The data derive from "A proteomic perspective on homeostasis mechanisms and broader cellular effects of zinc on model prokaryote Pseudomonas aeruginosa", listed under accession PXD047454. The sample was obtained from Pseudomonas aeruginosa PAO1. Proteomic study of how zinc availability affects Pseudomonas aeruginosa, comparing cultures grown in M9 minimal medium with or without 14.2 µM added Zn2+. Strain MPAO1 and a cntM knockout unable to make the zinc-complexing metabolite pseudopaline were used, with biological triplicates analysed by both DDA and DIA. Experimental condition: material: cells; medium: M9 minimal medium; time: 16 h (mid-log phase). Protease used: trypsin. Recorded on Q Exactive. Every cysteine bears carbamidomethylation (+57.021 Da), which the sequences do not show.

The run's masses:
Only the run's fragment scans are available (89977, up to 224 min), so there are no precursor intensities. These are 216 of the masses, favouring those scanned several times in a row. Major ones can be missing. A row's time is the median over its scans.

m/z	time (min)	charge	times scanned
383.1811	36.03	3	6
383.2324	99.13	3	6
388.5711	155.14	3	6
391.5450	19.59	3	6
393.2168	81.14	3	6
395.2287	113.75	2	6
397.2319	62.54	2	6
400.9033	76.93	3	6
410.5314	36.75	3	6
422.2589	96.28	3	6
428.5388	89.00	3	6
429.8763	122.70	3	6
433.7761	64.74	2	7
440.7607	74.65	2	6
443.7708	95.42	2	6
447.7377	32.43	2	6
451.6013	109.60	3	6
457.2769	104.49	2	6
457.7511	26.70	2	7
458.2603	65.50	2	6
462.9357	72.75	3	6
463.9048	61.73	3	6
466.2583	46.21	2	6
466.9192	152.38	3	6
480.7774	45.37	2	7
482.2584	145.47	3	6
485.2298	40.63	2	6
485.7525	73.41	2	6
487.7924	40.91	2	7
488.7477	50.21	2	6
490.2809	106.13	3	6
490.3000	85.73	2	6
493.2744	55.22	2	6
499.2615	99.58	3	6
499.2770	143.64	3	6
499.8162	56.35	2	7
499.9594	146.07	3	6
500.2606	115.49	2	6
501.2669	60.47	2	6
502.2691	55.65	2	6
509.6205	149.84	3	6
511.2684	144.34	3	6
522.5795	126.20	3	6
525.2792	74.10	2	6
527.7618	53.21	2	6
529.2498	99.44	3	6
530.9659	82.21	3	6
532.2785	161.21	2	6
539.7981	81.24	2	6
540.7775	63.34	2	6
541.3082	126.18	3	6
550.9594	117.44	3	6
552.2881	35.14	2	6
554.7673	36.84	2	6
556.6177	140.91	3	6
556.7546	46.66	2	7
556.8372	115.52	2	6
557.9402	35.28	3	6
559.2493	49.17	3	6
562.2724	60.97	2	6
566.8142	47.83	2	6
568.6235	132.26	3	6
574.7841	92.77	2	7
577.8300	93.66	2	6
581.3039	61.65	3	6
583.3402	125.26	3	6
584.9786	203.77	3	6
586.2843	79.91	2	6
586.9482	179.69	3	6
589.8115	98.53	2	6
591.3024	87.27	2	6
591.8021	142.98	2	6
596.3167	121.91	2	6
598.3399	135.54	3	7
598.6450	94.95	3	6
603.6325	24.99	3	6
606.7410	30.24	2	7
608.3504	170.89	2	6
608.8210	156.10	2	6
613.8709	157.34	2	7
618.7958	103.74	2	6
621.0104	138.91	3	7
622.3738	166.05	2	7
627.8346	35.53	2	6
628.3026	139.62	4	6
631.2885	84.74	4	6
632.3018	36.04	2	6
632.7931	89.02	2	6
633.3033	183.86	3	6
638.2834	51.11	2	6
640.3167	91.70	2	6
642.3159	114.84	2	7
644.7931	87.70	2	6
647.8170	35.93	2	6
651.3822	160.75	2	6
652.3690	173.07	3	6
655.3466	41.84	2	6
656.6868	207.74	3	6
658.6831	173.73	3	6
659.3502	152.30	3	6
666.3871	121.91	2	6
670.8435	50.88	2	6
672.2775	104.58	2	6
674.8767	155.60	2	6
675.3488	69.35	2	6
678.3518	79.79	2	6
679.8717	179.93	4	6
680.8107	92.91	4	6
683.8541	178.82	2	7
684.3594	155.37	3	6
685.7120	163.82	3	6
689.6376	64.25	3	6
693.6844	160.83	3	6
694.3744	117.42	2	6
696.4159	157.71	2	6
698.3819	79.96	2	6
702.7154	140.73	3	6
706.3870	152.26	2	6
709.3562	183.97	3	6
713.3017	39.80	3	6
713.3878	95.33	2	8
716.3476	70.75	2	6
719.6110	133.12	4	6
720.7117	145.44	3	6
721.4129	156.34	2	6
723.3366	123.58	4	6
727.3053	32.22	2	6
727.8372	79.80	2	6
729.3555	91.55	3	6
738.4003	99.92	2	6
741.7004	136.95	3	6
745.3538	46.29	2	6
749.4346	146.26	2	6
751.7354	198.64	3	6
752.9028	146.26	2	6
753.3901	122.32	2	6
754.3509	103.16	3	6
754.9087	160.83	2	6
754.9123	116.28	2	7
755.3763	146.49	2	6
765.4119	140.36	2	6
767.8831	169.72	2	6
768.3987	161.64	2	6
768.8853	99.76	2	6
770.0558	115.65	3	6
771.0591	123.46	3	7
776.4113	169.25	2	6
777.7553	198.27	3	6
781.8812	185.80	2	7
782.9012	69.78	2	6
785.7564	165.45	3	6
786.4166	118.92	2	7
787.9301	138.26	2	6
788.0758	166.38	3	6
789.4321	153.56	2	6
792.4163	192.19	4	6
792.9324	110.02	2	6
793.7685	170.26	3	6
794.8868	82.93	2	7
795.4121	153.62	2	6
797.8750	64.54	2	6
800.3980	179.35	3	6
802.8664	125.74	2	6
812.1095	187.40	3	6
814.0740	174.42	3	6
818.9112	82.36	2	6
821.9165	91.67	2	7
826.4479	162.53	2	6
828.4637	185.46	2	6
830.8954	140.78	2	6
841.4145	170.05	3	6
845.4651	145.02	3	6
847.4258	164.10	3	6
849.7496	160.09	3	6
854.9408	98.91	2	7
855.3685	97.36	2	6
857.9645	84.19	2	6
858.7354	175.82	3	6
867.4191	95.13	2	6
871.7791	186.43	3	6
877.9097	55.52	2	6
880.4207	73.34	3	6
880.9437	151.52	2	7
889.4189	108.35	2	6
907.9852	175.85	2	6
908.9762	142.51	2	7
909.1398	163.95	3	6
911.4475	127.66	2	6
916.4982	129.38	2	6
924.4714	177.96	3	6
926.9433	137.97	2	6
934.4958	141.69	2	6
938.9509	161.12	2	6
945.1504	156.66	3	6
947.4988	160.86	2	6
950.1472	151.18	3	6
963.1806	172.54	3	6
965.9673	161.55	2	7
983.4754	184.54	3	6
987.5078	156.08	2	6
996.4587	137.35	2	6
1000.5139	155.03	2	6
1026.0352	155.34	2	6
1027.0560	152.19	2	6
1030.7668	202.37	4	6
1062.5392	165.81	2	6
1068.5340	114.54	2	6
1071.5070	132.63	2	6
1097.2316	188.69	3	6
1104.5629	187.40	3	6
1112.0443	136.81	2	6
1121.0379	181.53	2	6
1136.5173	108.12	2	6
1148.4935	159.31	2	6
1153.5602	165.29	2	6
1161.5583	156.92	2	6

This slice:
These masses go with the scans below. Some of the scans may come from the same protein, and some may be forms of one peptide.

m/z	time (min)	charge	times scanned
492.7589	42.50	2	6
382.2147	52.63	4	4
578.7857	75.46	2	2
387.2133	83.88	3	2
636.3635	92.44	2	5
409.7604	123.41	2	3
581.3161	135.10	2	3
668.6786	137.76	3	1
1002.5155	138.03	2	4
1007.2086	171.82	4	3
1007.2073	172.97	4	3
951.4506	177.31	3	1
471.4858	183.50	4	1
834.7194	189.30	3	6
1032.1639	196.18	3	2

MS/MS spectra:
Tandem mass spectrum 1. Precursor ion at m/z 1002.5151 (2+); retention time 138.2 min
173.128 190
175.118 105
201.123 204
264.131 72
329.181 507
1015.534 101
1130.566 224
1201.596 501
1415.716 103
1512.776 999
Identified fragments:
- a2, 173.128
- y1, 175.118
- b2, 201.123
- b3, 329.181
- y9, 1015.534
- y10, 1130.566
- y11, 1201.596
- y13, 1415.716
- y14, 1512.776
Best hit: TVQYPTIADCVGNTPLVR
Conf.: 90%

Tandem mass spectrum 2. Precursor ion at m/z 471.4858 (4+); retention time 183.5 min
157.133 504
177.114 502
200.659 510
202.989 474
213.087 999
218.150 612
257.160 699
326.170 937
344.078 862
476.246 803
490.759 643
Identified fragments: none made
Best hit: unassigned

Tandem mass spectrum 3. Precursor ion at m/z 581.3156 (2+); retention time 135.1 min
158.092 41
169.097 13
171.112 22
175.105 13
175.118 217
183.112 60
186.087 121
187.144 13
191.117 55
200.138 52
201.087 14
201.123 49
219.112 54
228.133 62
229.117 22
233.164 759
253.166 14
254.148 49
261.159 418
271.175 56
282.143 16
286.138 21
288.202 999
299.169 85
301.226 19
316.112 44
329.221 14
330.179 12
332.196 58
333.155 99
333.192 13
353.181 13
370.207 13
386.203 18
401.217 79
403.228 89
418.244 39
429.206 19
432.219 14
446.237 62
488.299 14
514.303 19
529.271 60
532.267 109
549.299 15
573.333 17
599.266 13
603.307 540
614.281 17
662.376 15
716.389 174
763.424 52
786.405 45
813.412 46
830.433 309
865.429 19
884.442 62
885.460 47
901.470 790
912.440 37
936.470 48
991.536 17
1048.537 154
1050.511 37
Identified fragments:
- y1-NH3, 158.092
- y1, 175.118
- int. AN, 186.087
- int. FA-CO, 191.117
- int. NI-CO, 200.138
- int. AE, 201.087
- int. DI-CO, 201.123
- int. FA, 219.112
- int. NI, 228.133
- int. DI, 229.117
- a2, 233.164
- b2, 261.159
- y2-NH3, 271.175
- y2, 288.202
- int. ANI, 299.169
- int. AED, 316.112
- b3, 332.196
- int. FAN, 333.155
- int. ANIA, 370.207
- y3-NH3, 386.203
- y3, 403.228
- a4, 418.244
- b4, 446.237
- y4, 532.267
- y5, 603.307
- y6, 716.389
- y7-NH3, 813.412
- y7, 830.433
- y8-NH3, 884.442
- y8, 901.470
- y9, 1048.537
Best hit: LFANIAEDIR
Conf.: 99%

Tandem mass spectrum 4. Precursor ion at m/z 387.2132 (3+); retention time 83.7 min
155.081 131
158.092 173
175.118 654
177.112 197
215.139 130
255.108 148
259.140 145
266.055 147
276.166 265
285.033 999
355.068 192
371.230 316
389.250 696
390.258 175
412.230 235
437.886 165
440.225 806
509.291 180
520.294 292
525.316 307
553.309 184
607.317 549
Identified fragments:
- y1-NH3, 158.092
- y1, 175.118
- int. IT, 215.139
- b2-NH3, 255.108
- y2-NH3, 259.140
- y2, 276.166
- y3, 389.250
- a4, 412.230
- b4, 440.225
- y4, 520.294
- a5, 525.316
- b5, 553.309
- y5, 607.317
Best hit: DRPALSMITR
Conf.: 99%

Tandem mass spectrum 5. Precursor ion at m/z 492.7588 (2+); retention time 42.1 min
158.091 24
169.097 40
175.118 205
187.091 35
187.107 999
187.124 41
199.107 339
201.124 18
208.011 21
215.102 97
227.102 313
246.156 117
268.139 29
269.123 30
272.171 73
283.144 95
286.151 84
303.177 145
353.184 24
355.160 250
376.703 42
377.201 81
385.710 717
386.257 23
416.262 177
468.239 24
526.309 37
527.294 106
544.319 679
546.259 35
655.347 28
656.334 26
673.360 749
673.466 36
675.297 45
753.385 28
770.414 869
Identified fragments:
- y1-NH3, 158.091
- y1, 175.118
- a2, 187.107
- int. PE-CO, 199.107
- b2, 215.102
- int. PE, 227.102
- y2-NH3, 286.151
- y2, 303.177
- int. PEQ, 355.160
- y6-H2O^2, 376.703
- y6-NH3^2, 377.201
- y6^2, 385.710
- y3, 416.262
- y4-H2O, 526.309
- y4-NH3, 527.294
- y4, 544.319
- y5-H2O, 655.347
- y5-NH3, 656.334
- y5, 673.360
- y6-NH3, 753.385
- y6, 770.414
Best hit: DVPEQIQR
Conf.: 99%

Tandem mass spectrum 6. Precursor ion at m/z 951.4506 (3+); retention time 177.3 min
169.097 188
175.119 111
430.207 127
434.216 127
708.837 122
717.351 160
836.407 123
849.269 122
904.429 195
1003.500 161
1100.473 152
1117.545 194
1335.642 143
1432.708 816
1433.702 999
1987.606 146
Identified fragments: none made
Best hit: unassigned
Some peaks fit a peptide that may have been co-isolated: QMLDHAAEFGYGVPAFNVNNLEQMR, 3+, precursor 951.11. Ions: y1 175.119, y3 434.216, y7 904.429, y8 1003.500, y9 1117.545, y11 1335.642, y12 1432.708

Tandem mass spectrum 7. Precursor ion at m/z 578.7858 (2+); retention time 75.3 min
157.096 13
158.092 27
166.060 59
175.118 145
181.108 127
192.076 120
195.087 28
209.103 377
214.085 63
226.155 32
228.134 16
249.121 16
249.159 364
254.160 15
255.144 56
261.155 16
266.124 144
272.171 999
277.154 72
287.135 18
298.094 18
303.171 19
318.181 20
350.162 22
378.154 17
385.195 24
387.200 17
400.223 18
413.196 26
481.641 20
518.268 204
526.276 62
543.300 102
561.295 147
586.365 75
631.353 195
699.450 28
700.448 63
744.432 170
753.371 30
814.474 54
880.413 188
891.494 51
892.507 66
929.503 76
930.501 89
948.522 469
Identified fragments:
- y1-NH3, 158.092
- y1, 175.118
- a2, 249.159
- y2-H2O, 254.160
- y2-NH3, 255.144
- y2, 272.171
- b2, 277.154
- y3, 387.200
- y8, 880.413
Best hit: YLSSGVYDPR
Conf.: 90%
Probably co-isolated: AHGFLIGGTAGR, 2+, precursor 578.81. Ions: b2 209.103, b3 266.124, y6 518.268, b5 526.276, y7 631.353, y8 744.432, y10 948.522

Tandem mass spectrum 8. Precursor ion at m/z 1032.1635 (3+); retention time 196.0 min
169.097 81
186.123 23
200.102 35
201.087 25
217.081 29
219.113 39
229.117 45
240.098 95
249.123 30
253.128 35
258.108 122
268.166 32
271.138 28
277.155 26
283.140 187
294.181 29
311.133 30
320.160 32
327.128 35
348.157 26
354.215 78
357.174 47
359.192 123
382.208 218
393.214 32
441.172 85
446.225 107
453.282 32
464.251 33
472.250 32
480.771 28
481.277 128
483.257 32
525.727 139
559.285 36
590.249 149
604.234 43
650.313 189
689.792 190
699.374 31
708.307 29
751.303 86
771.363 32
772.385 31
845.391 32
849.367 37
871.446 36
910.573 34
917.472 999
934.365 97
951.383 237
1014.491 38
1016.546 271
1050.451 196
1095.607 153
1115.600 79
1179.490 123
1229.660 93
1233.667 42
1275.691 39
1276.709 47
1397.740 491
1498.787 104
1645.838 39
Identified fragments:
- int. PA, 169.097
- int. QA, 200.102
- int. AE, 201.087
- int. FA, 219.113
- int. EV, 229.117
- int. EQ-H2O, 240.098
- int. FT, 249.123
- int. EQ, 258.108
- int. PGI, 268.166
- int. QAA, 271.138
- int. PAN, 283.140
- int. AFT, 320.160
- b3, 327.128
- int. FAE, 348.157
- int. VEQ, 357.174
- y3, 359.192
- int. PANV, 382.208
- b4, 441.172
- y4, 446.225
- int. PANVV, 481.277
- int. PGIGFS, 559.285
- b5, 604.234
- y6, 650.313
- y14^2, 699.374
- b6, 751.303
- y9, 917.472
- b8-NH3, 934.365
- b8, 951.383
- y10, 1016.546
- b9, 1050.451
- y11, 1115.600
- b10, 1179.490
- y12, 1229.660
- y14, 1397.740
- y15, 1498.787
Best hit: NPDNYFAEVEQAAFTPANVVPGIGFSPDK
Conf.: 99%

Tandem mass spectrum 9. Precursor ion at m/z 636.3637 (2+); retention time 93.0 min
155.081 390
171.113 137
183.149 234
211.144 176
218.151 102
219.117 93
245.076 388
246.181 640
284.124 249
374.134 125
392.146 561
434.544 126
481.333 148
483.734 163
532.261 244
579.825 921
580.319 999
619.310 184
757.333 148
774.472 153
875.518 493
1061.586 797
Identified fragments:
- int. PG, 155.081
- a2, 183.149
- b2, 211.144
- y2, 246.181
- int. PGE, 284.124
- y11^2, 579.825
- y7, 774.472
- y8, 875.518
- y10, 1061.586
Best hit: LPGETSNTLLVK
Conf.: 90%

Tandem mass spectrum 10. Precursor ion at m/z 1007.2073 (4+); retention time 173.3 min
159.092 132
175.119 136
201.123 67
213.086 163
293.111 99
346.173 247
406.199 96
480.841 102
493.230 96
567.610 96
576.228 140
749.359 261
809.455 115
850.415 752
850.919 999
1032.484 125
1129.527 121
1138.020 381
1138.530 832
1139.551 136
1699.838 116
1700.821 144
Identified fragments:
- immonium W, 159.092
- y1, 175.119
- b2, 201.123
- int. PD, 213.086
- int. YE, 293.111
- b3-H2O, 346.173
- b4, 493.230
- int. PDFSE, 576.228
- y5, 749.359
- y15^2, 850.415
- y15^2 13C, 850.919
- y20-NH3^2, 1129.527
- y20^2, 1138.020
- y20^2 13C, 1138.530
- y15, 1699.838
Best hit: VTYEPNSFNQWQEQPDFSEPPLSLEGAADHWNHR
Conf.: 60%

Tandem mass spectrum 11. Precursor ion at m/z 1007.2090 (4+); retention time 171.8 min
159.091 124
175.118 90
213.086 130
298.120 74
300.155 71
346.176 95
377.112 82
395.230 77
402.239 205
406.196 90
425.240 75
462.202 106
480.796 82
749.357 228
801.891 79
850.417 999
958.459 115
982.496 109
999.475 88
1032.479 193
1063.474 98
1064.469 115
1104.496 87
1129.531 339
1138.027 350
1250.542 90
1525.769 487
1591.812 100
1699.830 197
Identified fragments:
- immonium W, 159.091
- y1, 175.118
- int. PD, 213.086
- int. LEG, 300.155
- b3-H2O, 346.176
- int. PPLS, 395.230
- y5, 749.357
- y14^2, 801.891
- y15^2, 850.417
- y17^2, 958.459
- y9, 1063.474
- y9 13C, 1064.469
- y20^2, 1138.027
- y15, 1699.830
Best hit: VTYEPNSFNQWQEQPDFSEPPLSLEGAADHWNHR
Conf.: 60%

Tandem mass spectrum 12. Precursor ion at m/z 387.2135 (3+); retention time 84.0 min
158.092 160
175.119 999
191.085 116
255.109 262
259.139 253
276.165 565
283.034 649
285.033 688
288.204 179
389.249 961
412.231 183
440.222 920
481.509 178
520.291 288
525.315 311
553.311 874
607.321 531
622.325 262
Same precursor as scan 4 and at about the same time. The peaks in common include scan 4's b4, b5, y1, y2, y3, y4 and y5.
Identified fragments:
- y1-NH3, 158.092
- y1, 175.119
- b2-NH3, 255.109
- y2-NH3, 259.139
- y2, 276.165
- y3, 389.249
- a4, 412.231
- b4, 440.222
- y4, 520.291
- a5, 525.315
- b5, 553.311
- y5, 607.321
- b6-H2O, 622.325
Best hit: DRPALSMITR
Conf.: 99%

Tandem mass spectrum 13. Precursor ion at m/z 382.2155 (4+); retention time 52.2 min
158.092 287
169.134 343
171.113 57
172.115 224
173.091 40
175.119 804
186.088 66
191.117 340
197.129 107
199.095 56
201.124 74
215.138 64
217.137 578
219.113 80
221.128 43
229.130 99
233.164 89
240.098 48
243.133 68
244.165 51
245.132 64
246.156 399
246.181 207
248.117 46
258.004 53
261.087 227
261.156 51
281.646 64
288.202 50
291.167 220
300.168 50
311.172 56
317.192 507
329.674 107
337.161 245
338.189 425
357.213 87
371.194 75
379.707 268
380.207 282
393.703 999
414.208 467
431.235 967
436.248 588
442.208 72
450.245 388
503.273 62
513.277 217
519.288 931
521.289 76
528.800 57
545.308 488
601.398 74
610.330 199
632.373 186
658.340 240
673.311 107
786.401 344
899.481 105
Identified fragments:
- y1-NH3, 158.092
- int. PV-CO, 169.134
- b2, 171.113
- y1, 175.119
- int. NA, 186.088
- int. PV, 197.129
- y2-NH3, 229.130
- y2, 246.156
- y3-NH3, 300.168
- int. PVN, 311.172
- y3, 317.192
- b6^2, 329.674
- b7^2, 393.703
- y4-NH3, 414.208
- y4, 431.235
- b8^2, 450.245
- b5-H2O, 503.273
- y5-NH3, 513.277
- y6-NH3, 610.330
- b6, 658.340
- b7, 786.401
- b8, 899.481
Best hit: LGVNHHQIPVNAAR
Conf.: 99%

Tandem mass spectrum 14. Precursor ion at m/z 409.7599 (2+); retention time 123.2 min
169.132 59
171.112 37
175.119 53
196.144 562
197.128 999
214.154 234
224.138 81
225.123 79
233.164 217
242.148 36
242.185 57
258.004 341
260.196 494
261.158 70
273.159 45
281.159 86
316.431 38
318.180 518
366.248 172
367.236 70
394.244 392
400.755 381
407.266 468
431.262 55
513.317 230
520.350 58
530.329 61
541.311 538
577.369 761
Identified fragments:
- int. IG, 171.112
- a2, 214.154
- b2-H2O, 224.138
- b2-NH3, 225.123
- int. LF-CO, 233.164
- b2, 242.148
- y2-H2O, 242.185
- y2, 260.196
- int. LF, 261.158
- b3-H2O, 281.159
- int. GLF, 318.180
- b4-H2O, 394.244
- prec-H2O^2, 400.755
- y3, 407.266
- int. IGLF, 431.262
- y4, 520.350
- b5-H2O, 541.311
- y5, 577.369
Best hit: QIGLFLK
Conf.: 95%

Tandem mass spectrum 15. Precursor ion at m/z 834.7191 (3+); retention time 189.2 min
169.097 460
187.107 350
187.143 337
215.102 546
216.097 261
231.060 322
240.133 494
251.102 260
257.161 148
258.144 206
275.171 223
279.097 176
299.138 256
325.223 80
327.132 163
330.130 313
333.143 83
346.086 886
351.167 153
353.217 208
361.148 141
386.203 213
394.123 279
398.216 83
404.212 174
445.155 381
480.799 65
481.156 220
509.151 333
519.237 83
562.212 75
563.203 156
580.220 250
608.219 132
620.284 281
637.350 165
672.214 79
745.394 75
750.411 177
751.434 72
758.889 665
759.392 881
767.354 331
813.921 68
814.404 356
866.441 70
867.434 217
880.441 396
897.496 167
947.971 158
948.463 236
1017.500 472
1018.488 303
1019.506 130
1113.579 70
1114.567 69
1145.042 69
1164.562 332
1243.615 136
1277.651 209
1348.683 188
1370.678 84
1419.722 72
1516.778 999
Identified fragments:
- int. PA, 169.097
- a2, 187.107
- b2, 215.102
- int. SQ, 216.097
- int. DD, 231.060
- int. PAA, 240.133
- int. YS, 251.102
- y2-H2O, 257.161
- y2-NH3, 258.144
- y2, 275.171
- int. DY, 279.097
- int. YY-CO, 299.138
- int. YY, 327.132
- b3, 330.130
- int. DDD, 346.086
- int. PAAL, 353.217
- y3-H2O, 386.203
- int. DDY, 394.123
- int. LFH, 398.216
- y3, 404.212
- b4, 445.155
- int. DDDY, 509.151
- y4, 519.237
- a5, 580.220
- b5, 608.219
- y5, 620.284
- y13^2, 758.889
- y13^2 13C, 759.392
- y6, 767.354
- y14-H2O^2, 813.921
- y14-NH3^2, 814.404
- y15^2, 866.441
- y7, 880.441
- y16^2, 947.971
- y8, 1017.500
- y9, 1164.562
- y10, 1277.651
- y11, 1348.683
- y12, 1419.722
- y13, 1516.778
Best hit: VDDDYYSQPAALFHLFTDEQK
Conf.: 99%

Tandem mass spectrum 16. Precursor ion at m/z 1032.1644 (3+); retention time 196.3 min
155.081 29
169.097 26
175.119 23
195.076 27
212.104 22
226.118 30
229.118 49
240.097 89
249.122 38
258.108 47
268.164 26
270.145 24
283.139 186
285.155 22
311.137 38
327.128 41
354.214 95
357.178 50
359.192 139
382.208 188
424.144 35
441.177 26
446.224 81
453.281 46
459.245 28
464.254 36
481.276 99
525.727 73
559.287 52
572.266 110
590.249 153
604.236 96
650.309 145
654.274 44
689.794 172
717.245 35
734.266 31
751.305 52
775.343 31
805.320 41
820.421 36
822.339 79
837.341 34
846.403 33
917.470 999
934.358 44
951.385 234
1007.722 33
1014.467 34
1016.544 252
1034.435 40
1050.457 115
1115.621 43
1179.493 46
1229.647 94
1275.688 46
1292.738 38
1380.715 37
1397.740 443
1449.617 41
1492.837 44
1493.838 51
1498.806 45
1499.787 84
Same precursor as scan 8 and at about the same time. The peaks in common include that scan's y4, y6, y9, y10, y11, y12, y14 and y15.
Identified fragments:
- int. PG, 155.081
- int. PA, 169.097
- b2-NH3, 195.076
- b2, 212.104
- int. EV, 229.118
- int. EQ-H2O, 240.097
- int. FT, 249.122
- int. EQ, 258.108
- int. PGI, 268.164
- int. TPA, 270.145
- int. PAN, 283.139
- int. ANV, 285.155
- int. YF, 311.137
- b3, 327.128
- int. VEQ, 357.178
- y3, 359.192
- y7^2, 382.208
- b4-NH3, 424.144
- b4, 441.177
- y4, 446.224
- y9^2, 459.245
- int. PANVV, 481.276
- int. PGIGFS, 559.287
- b5, 604.236
- y6, 650.309
- b6-NH3, 734.266
- b6, 751.305
- b7-NH3, 805.320
- y8, 820.421
- b7, 822.339
- y9, 917.470
- b8-NH3, 934.358
- b8, 951.385
- y10, 1016.544
- b9, 1050.457
- y11, 1115.621
- b10, 1179.493
- y12, 1229.647
- y14-NH3, 1380.715
- y14, 1397.740
- b13, 1449.617
- y15, 1498.806
Best hit: NPDNYFAEVEQAAFTPANVVPGIGFSPDK
Conf.: 99%

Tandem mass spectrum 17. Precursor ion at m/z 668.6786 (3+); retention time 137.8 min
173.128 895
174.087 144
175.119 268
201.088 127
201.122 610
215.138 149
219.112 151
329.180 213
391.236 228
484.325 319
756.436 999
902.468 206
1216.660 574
Same neutral mass as scan 1, in a different charge state and at about the same time. Recurring here: scan 1's b2, b3 and y1.
Identified fragments:
- a2, 173.128
- y1, 175.119
- b2, 201.122
- int. TI, 215.138
- b3, 329.180
- y4, 484.325
- y7, 756.436
- y16^2, 902.468
Best hit: TVQYPTIADCVGNTPLVR
Conf.: 90%

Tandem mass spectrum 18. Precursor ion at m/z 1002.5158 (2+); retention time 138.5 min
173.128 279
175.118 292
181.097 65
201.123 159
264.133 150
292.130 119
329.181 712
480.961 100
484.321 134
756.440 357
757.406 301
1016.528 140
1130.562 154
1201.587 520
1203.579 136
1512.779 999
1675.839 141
The same precursor as scan 1 and at about the same time. Shared peaks include scan 1's b2, b3, y1, y10, y11 and y14.
Identified fragments:
- a2, 173.128
- y1, 175.118
- b2, 201.123
- int. QY-CO, 264.133
- int. QY, 292.130
- b3, 329.181
- y4, 484.321
- y7, 756.440
- y10, 1130.562
- y11, 1201.587
- y14, 1512.779
- y15, 1675.839
Best hit: TVQYPTIADCVGNTPLVR
Conf.: 90%

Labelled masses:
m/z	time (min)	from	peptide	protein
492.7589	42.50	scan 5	DVPEQIQR	katA
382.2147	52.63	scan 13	LGVNHHQIPVNAAR	katA
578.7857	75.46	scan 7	YLSSGVYDPR	cysM
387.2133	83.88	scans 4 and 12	DRPALSMITR	cysM
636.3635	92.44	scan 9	LPGETSNTLLVK	cysM
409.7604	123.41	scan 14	QIGLFLK	katA
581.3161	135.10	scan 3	LFANIAEDIR	katA
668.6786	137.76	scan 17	TVQYPTIADCVGNTPLVR	cysM
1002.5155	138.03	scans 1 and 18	TVQYPTIADCVGNTPLVR	cysM
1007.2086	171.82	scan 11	VTYEPNSFNQWQEQPDFSEPPLSLEGAADHWNHR (uncertain)	katA, if the peptide is right
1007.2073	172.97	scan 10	VTYEPNSFNQWQEQPDFSEPPLSLEGAADHWNHR (uncertain)	katA, if the peptide is right
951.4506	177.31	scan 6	unknown	-
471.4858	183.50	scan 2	unknown	-
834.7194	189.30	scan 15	VDDDYYSQPAALFHLFTDEQK	katA
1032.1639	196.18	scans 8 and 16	NPDNYFAEVEQAAFTPANVVPGIGFSPDK	katA

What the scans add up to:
- Scans 1, 4, 7, 9, 12, 17 and 18: 4 peptides of Cysteine synthase B (cysM, Q9I526). These scans cover residues 2-19, 23-34, 46-55 and 290-299 of its 299 residues.
- Scans 3, 5, 8, 13, 14, 15 and 16: 6 peptides of Catalase A (katA, O52762). These scans cover residues 301-329, 346-359, 416-436, 439-456 and 458-464 of its 482 residues. Scans 10 and 11 may belong here too.